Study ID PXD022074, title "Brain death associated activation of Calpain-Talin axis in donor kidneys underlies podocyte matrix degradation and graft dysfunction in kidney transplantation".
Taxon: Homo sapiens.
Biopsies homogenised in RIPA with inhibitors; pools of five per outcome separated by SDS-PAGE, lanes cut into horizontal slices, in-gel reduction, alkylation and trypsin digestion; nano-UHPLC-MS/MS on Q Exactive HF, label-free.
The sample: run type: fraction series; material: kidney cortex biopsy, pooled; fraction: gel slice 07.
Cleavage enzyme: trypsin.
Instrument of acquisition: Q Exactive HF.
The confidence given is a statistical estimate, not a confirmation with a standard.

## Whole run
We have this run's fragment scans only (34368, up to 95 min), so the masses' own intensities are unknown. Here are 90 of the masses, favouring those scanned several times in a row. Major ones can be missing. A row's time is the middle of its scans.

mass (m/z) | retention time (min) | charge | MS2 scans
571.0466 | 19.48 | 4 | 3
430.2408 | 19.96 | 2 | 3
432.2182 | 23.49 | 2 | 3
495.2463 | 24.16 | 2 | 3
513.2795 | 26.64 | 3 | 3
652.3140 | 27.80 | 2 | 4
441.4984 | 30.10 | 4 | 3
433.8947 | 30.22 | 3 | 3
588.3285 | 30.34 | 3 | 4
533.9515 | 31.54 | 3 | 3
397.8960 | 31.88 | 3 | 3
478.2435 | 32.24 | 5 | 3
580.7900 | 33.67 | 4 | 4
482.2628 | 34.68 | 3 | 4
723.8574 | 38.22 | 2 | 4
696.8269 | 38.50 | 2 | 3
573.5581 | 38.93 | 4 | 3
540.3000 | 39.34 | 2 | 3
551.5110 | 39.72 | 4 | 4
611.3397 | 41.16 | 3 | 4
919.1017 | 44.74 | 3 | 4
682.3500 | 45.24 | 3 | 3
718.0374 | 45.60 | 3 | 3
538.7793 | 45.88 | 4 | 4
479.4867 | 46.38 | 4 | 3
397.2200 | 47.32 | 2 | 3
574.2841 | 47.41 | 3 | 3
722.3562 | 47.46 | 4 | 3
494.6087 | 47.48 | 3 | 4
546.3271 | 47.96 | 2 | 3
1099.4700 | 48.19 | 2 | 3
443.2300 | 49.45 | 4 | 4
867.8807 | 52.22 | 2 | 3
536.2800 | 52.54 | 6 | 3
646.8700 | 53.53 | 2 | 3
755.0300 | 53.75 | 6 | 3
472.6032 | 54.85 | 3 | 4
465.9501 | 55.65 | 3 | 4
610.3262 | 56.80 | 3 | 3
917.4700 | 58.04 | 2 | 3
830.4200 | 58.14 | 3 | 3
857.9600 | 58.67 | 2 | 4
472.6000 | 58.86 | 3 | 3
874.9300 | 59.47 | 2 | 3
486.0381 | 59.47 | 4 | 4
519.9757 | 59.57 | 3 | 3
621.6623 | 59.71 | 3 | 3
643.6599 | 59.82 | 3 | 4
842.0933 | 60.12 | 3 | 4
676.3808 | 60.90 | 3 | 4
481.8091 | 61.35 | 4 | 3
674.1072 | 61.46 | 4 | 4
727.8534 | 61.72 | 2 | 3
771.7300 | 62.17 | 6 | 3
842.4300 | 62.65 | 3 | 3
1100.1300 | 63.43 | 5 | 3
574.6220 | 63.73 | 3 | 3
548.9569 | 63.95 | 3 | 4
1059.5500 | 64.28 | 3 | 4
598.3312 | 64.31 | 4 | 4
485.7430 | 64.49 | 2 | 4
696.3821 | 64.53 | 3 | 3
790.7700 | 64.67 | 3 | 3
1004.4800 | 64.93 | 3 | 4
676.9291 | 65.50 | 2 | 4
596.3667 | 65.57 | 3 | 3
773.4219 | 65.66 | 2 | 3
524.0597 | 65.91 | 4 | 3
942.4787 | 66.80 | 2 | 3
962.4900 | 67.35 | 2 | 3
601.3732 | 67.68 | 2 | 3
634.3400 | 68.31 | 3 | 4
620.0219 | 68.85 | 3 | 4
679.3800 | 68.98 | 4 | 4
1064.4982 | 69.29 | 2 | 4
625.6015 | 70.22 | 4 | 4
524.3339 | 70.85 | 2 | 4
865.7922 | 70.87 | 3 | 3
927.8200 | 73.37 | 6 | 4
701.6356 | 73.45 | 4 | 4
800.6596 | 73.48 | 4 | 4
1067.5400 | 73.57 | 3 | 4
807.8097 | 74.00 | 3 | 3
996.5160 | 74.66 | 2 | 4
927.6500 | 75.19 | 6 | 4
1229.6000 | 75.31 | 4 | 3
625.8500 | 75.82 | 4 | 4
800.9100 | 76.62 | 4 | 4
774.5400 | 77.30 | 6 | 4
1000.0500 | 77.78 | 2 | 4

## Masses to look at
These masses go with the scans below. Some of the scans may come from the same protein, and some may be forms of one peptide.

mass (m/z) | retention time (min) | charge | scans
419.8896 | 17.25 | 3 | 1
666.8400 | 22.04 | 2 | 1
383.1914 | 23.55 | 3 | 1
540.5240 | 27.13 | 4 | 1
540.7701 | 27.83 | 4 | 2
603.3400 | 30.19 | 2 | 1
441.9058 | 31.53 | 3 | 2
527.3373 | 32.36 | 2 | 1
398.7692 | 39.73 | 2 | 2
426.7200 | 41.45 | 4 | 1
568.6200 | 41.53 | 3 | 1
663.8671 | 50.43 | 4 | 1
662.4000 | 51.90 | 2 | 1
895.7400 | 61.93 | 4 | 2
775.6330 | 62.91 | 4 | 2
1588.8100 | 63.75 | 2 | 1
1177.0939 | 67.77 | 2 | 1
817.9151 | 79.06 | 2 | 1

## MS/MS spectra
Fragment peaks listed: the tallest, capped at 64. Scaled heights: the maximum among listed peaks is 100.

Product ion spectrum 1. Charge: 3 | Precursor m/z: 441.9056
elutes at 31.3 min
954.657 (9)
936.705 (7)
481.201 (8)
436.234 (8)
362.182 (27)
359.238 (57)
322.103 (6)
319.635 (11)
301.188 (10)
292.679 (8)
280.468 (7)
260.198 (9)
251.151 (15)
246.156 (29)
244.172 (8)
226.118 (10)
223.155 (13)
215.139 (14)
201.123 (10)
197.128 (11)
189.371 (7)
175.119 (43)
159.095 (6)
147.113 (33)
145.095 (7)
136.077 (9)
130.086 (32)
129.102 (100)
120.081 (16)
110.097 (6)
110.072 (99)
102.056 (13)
Sequence: no peptide assigned

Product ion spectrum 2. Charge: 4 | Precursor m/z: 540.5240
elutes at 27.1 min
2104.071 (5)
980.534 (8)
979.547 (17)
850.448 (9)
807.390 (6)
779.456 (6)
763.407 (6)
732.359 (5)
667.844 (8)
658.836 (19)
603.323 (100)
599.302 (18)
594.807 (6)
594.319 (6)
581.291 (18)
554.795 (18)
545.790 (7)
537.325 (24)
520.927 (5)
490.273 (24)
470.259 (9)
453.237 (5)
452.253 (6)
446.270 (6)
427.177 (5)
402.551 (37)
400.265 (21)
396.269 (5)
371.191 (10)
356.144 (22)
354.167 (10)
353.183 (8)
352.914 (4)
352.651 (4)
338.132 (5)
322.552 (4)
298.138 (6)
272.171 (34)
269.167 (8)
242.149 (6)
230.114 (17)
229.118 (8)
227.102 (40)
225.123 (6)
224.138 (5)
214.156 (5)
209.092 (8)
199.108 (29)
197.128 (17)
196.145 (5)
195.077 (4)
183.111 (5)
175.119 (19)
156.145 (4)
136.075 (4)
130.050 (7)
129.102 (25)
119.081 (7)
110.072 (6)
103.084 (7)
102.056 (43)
Sequence: QLEVEPEEPEAENKHKPR
Estimated confidence: firm, 99%
Source protein: Lon protease homolog, mitochondrial (LONP1, P36776)
Annotated peaks:
mz,ion
102.056,immonium E
110.072,immonium H
175.119,y1
199.108,int(EP-28)
209.092,int(EP-18)
214.156,a2
224.138,b2-18
225.123,b2-17
227.102,int(EP)
229.118,int(EV)
242.149,b2
269.167,y4^2
272.171,y2
298.138,int(PEA)
338.132,int(EPE-18)
353.183,b3-18
354.167,b3-17
356.144,int(EPE)
371.191,b3
400.265,y3
402.551,y10^3
452.253,b4-18
453.237,b4-17
470.259,b4
490.273,y8^2
520.927,y13^3
537.325,y4
545.790,y9-18^2
554.795,y9^2
581.291,b5-18
594.319,y10-18^2
594.807,y10-17^2
599.302,b5
603.323,y10^2
658.836,y11-18^2
667.844,y11^2
732.359,y12^2
779.456,y6
807.390,b7-18
979.547,y8

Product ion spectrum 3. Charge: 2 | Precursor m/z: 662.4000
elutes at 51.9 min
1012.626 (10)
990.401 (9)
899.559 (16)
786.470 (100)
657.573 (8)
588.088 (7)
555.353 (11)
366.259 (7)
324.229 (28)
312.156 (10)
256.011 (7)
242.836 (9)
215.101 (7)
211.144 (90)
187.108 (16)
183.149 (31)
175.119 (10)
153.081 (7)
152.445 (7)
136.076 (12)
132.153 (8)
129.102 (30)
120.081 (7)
Sequence: DVPLLPSDVKLK
Estimated confidence: good, 90%
Source protein: Helicase MOV-10 (MOV10, Q9HCE1)
Annotated peaks:
mz,ion
129.102,y1-18
187.108,a2
215.101,b2
312.156,b3
324.229,int(PLL)
555.353,y10^2
786.470,y7
899.559,y8
1012.626,y9

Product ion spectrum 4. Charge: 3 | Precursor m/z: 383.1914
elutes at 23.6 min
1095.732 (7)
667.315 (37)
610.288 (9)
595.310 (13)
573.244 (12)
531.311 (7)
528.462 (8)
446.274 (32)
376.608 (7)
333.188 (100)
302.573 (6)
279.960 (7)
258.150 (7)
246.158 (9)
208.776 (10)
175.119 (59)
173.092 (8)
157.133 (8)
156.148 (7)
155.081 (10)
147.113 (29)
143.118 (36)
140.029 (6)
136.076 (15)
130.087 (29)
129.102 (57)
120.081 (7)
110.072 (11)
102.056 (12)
Sequence: KEAEDELSAR
Estimated confidence: firm, 99%
Source protein: Lon protease homolog, mitochondrial (LONP1, P36776)
Annotated peaks:
mz,ion
102.056,immonium E
175.119,y1
246.158,y2
258.150,b2
333.188,y3
446.274,y4
573.244,b5

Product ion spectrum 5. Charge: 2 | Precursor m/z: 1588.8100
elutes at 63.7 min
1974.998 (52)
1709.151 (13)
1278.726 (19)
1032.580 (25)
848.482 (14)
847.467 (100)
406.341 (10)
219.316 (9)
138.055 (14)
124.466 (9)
Sequence: IVSGEAESVEVTPENLQDFVGKPVFTVER via the M+1 peak
Estimated confidence: tentative, 55%
Source protein: Lon protease homolog, mitochondrial (LONP1, P36776), if the peptide is right
Annotated peaks:
mz,ion
847.467,y7
1032.580,y9
1278.726,y11
1974.998,y17

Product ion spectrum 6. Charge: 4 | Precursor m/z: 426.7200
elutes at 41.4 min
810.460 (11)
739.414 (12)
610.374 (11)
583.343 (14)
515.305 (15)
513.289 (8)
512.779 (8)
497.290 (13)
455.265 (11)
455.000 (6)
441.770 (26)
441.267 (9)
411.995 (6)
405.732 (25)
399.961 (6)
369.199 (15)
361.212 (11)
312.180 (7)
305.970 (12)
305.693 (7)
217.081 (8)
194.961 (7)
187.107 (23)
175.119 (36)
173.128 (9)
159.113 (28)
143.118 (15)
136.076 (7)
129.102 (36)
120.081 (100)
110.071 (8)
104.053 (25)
Sequence: FSVGGMTDVAEIKGHR
Estimated confidence: firm, 99%
Source protein: Lon protease homolog, mitochondrial (LONP1, P36776)
Annotated peaks:
mz,ion
104.053,immonium M
110.071,immonium H
120.081,immonium F
159.113,int(SV-28)
175.119,y1
187.107,int(SV)
217.081,int(TD)
305.693,y5^2
312.180,y2
361.212,y6-18^2
369.199,y3
405.732,y7^2
455.265,y8^2
497.290,y4
512.779,y9^2
610.374,y5
739.414,y6
810.460,y7

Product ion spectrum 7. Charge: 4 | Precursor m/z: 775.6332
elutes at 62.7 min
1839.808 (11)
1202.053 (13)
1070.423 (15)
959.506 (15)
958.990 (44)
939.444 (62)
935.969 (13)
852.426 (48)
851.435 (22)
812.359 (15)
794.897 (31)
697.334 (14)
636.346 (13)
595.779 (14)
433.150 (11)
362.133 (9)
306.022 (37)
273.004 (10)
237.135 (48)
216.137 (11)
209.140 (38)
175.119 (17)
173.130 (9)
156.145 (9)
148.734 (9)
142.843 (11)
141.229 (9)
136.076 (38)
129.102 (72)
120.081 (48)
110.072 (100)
Sequence: HVM[+15.9949]DVVDEELSKLGLLDNHSSEFNVTR
Estimated confidence: good, 90%
Source protein: Lon protease homolog, mitochondrial (LONP1, P36776)
Annotated peaks:
mz,ion
110.072,immonium H
120.081,immonium F
175.119,y1
209.140,a2
237.135,b2
595.779,y10^2
636.346,y5
697.334,b6
794.897,y14^2
812.359,b7
851.435,y15^2
852.426,y7
939.444,y8
958.990,y17^2

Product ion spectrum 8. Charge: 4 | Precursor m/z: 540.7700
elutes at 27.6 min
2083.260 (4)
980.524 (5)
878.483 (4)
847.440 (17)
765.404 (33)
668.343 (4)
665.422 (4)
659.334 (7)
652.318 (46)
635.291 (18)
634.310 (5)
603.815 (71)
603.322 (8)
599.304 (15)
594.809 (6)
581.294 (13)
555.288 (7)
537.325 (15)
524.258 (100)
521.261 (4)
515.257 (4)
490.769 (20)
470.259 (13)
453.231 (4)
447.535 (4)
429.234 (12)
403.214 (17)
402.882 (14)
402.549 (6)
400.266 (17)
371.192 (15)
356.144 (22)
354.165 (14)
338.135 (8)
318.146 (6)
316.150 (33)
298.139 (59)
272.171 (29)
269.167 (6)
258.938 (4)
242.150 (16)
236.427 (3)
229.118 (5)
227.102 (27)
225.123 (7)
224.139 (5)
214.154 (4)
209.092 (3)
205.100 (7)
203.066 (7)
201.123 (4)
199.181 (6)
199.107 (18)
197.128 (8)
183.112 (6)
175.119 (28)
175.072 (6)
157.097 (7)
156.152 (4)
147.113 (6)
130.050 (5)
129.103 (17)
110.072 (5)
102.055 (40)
Relative to scan 2, this peptide measures about 0.98 Da heavier. Shared peaks include scan 2's b3, b4, b5, y1, y2, y3, y4 and y4^2. Moved by the same mass, divided by the ion's charge: scan 2's y8 to 980.524, y8^2 to 490.769, y9^2 to 555.288, y10^2 to 603.815, y10^3 to 402.882.
Sequence: QLEVEPEEPEAEN[+0.9840]KHKPR
Estimated confidence: good, 95%
Source protein: Lon protease homolog, mitochondrial (LONP1, P36776)
Annotated peaks:
mz,ion
102.055,immonium E
110.072,immonium H
175.119,y1
214.154,a2
224.139,b2-18
225.123,b2-17
242.150,b2
269.167,y4^2
272.171,y2
298.139,int(PEA)
338.135,int(EPE-18)
354.165,b3-17
356.144,int(EPE)
371.192,b3
400.266,y3
402.882,y10^3
403.214,y10^3 M+1
453.231,b4-17
470.259,b4
490.769,y8^2
521.261,y13^3
537.325,y4
555.288,y9^2
581.294,b5-18
594.809,y10-18^2
599.304,b5
603.815,y10^2
659.334,y11-18^2
665.422,y5
668.343,y11^2
980.524,y8

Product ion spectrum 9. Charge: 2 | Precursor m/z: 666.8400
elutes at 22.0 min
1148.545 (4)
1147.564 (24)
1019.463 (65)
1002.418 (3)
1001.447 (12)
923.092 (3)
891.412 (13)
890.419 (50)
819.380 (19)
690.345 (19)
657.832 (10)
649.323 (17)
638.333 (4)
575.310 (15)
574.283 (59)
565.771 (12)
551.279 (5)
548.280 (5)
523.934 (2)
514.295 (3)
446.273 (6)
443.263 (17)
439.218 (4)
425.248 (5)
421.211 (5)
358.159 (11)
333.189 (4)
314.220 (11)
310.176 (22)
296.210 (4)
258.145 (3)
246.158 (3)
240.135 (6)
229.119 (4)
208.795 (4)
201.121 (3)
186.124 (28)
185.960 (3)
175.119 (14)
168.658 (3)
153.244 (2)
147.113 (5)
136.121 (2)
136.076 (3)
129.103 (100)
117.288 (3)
Compared with scan 4, the neutral mass is about 185.11 Da heavier. Shared peaks include scan 4's y1, y2, y3 and y4. Moved by the same mass: scan 4's b2 to 443.263 (b4 here).
Sequence: GKKEAEDELSAR
Estimated confidence: firm, 99%
Source protein: Lon protease homolog, mitochondrial (LONP1, P36776)
Annotated peaks:
mz,ion
175.119,y1
186.124,b2
201.121,int(LS)
240.135,int(KE-18)
246.158,y2
258.145,int(KE)
296.210,b3-18
314.220,b3
333.189,y3
358.159,int(DEL)
425.248,b4-18
443.263,b4
446.273,y4
514.295,b5
565.771,y10-17^2
574.283,y10^2
575.310,y5
638.333,y11^2
657.832,parent-18^2
690.345,y6
819.380,y7
890.419,y8
1001.447,y9-18
1019.463,y9
1147.564,y10

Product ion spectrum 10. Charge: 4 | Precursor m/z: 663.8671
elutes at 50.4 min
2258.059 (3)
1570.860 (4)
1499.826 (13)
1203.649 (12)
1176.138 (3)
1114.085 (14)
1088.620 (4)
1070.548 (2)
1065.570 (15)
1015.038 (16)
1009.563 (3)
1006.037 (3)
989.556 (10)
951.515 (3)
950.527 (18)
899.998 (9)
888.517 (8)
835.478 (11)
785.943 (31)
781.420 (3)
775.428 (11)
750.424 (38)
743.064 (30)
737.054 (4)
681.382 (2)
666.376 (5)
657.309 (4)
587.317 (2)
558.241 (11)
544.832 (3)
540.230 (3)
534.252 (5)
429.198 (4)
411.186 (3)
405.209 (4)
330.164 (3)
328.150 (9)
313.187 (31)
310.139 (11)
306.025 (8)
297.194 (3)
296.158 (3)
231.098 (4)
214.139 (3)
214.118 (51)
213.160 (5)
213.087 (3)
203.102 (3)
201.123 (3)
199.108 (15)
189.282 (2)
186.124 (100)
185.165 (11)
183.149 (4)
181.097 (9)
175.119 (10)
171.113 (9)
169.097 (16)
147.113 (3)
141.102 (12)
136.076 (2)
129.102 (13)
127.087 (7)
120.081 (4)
Sequence: NVVLPTETEVAPAKDVTLLKETER
Estimated confidence: firm, 99%
Source protein: Microtubule-associated protein 4 (MAP4, P27816)
Annotated peaks:
mz,ion
141.102,int(AP-28)
169.097,int(AP)
171.113,int(VA)
175.119,y1
181.097,int(PT-18)
185.165,int(VL-28)
186.124,a2
199.108,int(PT)
201.123,int(VT)
203.102,int(TE-28)
213.087,int(TE-18)
213.160,int(VL)
214.118,b2
231.098,int(TE)
296.158,b3-17
297.194,int(PAK)
310.139,int(PTE-18)
313.187,b3
328.150,int(PTE)
330.164,int(TEV)
405.209,y3
429.198,int(PTET)
534.252,y4
558.241,int(PTETE)
657.309,int(PTETEV)
666.376,y11^2
743.064,y20^3
750.424,y13^2
775.428,y6
785.943,y14^2
835.478,y15^2
888.517,y7
899.998,y16^2
950.527,y17^2
989.556,y8
1006.037,y18-18^2
1015.038,y18^2
1065.570,y19^2
1088.620,y9
1114.085,y20^2
1203.649,y10
1499.826,y13
1570.860,y14

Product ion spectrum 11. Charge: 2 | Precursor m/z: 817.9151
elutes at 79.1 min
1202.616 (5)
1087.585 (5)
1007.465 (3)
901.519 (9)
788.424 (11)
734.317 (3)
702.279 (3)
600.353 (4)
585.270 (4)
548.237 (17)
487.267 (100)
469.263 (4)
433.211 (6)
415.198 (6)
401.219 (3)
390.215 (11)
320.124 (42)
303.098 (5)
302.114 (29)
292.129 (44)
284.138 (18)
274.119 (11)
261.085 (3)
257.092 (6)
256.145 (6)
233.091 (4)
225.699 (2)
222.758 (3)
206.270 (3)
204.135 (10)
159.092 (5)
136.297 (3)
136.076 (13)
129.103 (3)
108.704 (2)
Sequence: [+42.0106]-NYLDWLTSIPWGK
Estimated confidence: fair, 80%
Source protein: Lon protease homolog, mitochondrial (LONP1, P36776), if the peptide is right
Annotated peaks:
mz,ion
129.103,y1-18
136.076,immonium Y
159.092,immonium W
204.135,y2
256.145,int(PW-28)
284.138,int(PW)
292.129,a2
302.114,b2-18
303.098,b2-17
320.124,b2
390.215,y3
401.219,int(WLT)
415.198,b3-18
433.211,b3
487.267,y4
548.237,b4
600.353,y5
734.317,b5
788.424,y7
901.519,y8
1087.585,y9
1202.616,y10

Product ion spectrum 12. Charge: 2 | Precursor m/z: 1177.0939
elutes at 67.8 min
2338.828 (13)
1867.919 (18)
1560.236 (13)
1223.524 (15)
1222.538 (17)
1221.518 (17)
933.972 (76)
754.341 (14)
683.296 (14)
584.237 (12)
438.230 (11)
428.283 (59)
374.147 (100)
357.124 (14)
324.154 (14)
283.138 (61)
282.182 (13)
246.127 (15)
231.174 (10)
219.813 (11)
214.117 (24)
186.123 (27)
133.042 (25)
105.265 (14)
Sequence: NVC[+57.0215]LPPEMEVALTEDQVPALK
Estimated confidence: tentative, 60%
Source protein: Microtubule-associated protein 4 (MAP4, P27816), if the peptide is right
Annotated peaks:
mz,ion
133.042,immonium C(cam)
186.123,a2
214.117,b2
282.182,int(PAL)
324.154,int(PPE)
357.124,b3-17
374.147,b3
428.283,y4
584.237,int(PPEME)
933.972,y17^2
1222.538,b11-18
1223.524,b11-17

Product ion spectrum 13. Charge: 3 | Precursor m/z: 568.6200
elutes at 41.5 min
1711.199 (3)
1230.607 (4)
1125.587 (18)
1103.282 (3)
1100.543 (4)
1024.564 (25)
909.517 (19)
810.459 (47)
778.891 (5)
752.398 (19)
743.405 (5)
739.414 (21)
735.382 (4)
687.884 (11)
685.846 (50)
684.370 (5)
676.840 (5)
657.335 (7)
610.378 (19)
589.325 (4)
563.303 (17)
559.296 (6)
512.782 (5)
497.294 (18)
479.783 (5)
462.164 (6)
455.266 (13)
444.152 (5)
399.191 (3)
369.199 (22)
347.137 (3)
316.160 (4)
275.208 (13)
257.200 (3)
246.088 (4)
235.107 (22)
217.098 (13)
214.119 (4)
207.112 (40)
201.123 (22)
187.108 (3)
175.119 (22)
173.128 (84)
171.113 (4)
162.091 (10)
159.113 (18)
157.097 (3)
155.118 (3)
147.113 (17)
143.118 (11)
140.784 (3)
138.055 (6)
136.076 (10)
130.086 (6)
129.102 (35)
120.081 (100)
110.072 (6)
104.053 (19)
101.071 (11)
Same neutral mass as scan 6, in a different charge state and at about the same time. Shared peaks include that scan's y1, y3, y4, y5, y6, y7, y8^2 and y9^2.
Sequence: FSVGGMTDVAEIKGHR
Estimated confidence: good, 90%
Source protein: Lon protease homolog, mitochondrial (LONP1, P36776)
Annotated peaks:
mz,ion
104.053,immonium M
110.072,immonium H
120.081,immonium F
129.102,int(VG-28)
143.118,int(VA-28)
157.097,int(VG)
159.113,int(SV-28)
171.113,int(VA)
175.119,y1
187.108,int(SV)
207.112,a2
214.119,int(VGG)
217.098,b2-18
235.107,b2
246.088,int(GGM)
347.137,int(GGMT)
369.199,y3
455.266,y8^2
497.294,y4
512.782,y9^2
563.303,y10^2
610.378,y5
657.335,y12^2
676.840,y13-18^2
685.846,y13^2
735.382,y14^2
739.414,y6
778.891,y15^2
810.459,y7
909.517,y8
1024.564,y9

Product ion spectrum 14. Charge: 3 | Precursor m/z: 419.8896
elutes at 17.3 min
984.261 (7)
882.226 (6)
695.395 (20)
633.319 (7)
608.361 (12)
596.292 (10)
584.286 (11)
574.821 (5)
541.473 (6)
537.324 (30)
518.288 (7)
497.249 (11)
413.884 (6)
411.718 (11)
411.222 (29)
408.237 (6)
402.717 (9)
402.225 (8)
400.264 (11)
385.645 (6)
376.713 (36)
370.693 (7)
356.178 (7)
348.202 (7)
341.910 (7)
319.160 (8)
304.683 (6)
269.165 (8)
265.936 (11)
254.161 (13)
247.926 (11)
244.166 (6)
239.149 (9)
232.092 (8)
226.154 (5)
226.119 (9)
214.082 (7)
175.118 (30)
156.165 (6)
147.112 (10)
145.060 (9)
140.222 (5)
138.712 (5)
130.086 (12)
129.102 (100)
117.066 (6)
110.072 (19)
Sequence: RPQDKDAKGDK
Estimated confidence: good, 90%
Source protein: Lon protease homolog, mitochondrial (LONP1, P36776)
Annotated peaks:
mz,ion
129.102,y1-18
130.086,y1-17
147.112,y1
254.161,b2
319.160,y3
370.693,b6^2
413.884,parent-18^3
497.249,b4
518.288,y5
633.319,y6

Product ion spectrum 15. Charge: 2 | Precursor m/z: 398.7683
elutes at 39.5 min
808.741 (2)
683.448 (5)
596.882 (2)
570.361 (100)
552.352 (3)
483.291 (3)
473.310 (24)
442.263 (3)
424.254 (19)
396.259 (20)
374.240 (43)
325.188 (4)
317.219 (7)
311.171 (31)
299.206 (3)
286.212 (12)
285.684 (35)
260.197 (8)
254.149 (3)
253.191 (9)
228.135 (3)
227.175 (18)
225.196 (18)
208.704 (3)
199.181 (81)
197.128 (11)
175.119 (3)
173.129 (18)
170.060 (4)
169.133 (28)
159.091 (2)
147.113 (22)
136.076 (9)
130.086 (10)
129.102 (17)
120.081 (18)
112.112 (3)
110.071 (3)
Sequence: ILPVGGIK
Estimated confidence: firm, 98%
Source protein: Lon protease homolog, mitochondrial (LONP1, P36776)
Annotated peaks:
mz,ion
129.102,y1-18
130.086,y1-17
147.113,y1
169.133,int(PV-28)
197.128,int(PV)
199.181,a2
227.175,b2
228.135,int(GGI)
254.149,int(PVG)
260.197,y2
285.684,y6^2
299.206,y3-18
311.171,int(PVGG)
317.219,y3
374.240,y4
424.254,int(PVGGI)
473.310,y5
570.361,y6
683.448,y7

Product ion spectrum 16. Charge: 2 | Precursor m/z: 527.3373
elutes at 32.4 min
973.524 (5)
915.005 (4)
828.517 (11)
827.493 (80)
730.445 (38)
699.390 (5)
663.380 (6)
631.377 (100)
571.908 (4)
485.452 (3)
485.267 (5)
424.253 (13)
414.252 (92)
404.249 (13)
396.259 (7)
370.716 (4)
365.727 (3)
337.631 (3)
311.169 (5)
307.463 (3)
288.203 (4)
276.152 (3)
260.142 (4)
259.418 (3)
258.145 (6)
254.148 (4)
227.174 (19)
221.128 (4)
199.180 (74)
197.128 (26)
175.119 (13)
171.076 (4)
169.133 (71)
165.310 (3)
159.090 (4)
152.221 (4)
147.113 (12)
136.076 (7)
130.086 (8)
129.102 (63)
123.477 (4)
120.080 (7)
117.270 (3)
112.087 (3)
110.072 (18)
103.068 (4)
Compared with scan 15, this peptide measures about 257.14 Da heavier. The peaks in common include scan 15's b2 and y1. Moved by the same mass, divided by the ion's charge: that scan's y4 to 631.377 (y6 here), y5 to 730.445 (y7 here), y6 to 827.493 (y8 here), y6^2 to 414.252 (y8^2 here).
Sequence: ILPVGGIKEK
Estimated confidence: firm, 99%
Source protein: Lon protease homolog, mitochondrial (LONP1, P36776)
Annotated peaks:
mz,ion
129.102,y1-18
130.086,y1-17
147.113,y1
169.133,int(PV-28)
197.128,int(PV)
199.180,a2
227.174,b2
254.148,int(PVG)
258.145,y2-18
276.152,y2
311.169,int(PVGG)
365.727,y7^2
404.249,y3
414.252,y8^2
424.253,int(PVGGI)
631.377,y6
730.445,y7
827.493,y8

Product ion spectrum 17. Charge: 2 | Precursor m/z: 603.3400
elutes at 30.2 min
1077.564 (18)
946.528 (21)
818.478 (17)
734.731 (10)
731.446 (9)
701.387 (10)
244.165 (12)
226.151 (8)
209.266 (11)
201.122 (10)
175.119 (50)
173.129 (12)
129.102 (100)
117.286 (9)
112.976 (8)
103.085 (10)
Sequence: KMQSTLISAAR
Estimated confidence: firm, 99%
Source protein: DNA mismatch repair protein Msh2 (MSH2, P43246)
Annotated peaks:
mz,ion
175.119,y1
731.446,y7
818.478,y8
946.528,y9
1077.564,y10

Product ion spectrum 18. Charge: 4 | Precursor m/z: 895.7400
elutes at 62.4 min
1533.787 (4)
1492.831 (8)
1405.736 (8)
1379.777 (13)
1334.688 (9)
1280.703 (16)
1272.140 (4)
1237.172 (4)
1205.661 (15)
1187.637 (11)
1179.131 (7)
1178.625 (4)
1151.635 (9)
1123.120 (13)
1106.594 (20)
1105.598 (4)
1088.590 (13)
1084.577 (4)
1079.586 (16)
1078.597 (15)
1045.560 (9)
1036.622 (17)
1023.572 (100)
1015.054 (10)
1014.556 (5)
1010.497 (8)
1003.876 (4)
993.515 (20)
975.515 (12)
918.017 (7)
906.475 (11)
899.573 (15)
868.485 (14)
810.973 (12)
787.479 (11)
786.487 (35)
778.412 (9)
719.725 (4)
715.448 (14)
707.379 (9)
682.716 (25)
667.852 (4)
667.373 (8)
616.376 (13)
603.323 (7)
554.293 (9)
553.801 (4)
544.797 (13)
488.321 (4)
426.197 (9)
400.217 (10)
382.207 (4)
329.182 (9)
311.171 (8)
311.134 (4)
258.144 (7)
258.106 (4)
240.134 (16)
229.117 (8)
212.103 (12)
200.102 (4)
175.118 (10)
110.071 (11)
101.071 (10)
Sequence: no reliable match
Several fragments fit a peptide of similar m/z: GSLAAVAHAQSLVEAQPNVDKLVEDHLAVQSLIR, 4+, precursor 895.49. Ions: y1 175.118, b3 258.144, b4 329.182, b5 400.217, y4 488.321, y5 616.376, b8 707.379, y6 715.448, y7 786.487, y8 899.573, b10 906.475, b11 993.515, y9 1036.622, b12 1106.594, b13 1205.661, y11 1280.703, b15 1405.736

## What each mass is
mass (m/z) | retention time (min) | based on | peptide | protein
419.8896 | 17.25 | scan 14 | RPQDKDAKGDK | LONP1
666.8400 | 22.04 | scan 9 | GKKEAEDELSAR | LONP1
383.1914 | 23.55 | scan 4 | KEAEDELSAR | LONP1
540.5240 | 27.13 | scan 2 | QLEVEPEEPEAENKHKPR | LONP1
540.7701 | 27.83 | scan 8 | QLEVEPEEPEAEN[+0.9840]KHKPR | LONP1
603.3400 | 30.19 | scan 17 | KMQSTLISAAR | MSH2
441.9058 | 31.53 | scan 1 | unknown | -
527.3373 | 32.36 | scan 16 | ILPVGGIKEK | LONP1
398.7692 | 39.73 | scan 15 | ILPVGGIK | LONP1
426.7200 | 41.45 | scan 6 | FSVGGMTDVAEIKGHR | LONP1
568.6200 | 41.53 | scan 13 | FSVGGMTDVAEIKGHR | LONP1
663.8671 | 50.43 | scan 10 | NVVLPTETEVAPAKDVTLLKETER | MAP4
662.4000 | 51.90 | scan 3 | DVPLLPSDVKLK | MOV10
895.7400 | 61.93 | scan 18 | unknown | -
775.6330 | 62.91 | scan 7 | HVM[+15.9949]DVVDEELSKLGLLDNHSSEFNVTR | LONP1
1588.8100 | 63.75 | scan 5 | IVSGEAESVEVTPENLQDFVGKPVFTVER via the M+1 peak (uncertain) | LONP1, if the peptide is right
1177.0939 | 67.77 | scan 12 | NVC[+57.0215]LPPEMEVALTEDQVPALK (uncertain) | MAP4, if the peptide is right
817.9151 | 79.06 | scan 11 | [+42.0106]-NYLDWLTSIPWGK (uncertain) | LONP1, if the peptide is right

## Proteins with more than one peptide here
- Scans 2, 4, 6, 7, 8, 9, 13, 14, 15 and 16: 8 peptides of Lon protease homolog, mitochondrial (LONP1, P36776). These scans cover residues 219-236, 242-253, 433-459, 547-562, 786-796 and 889-898 of its 959 residues. Scans 5 and 11 may belong here too.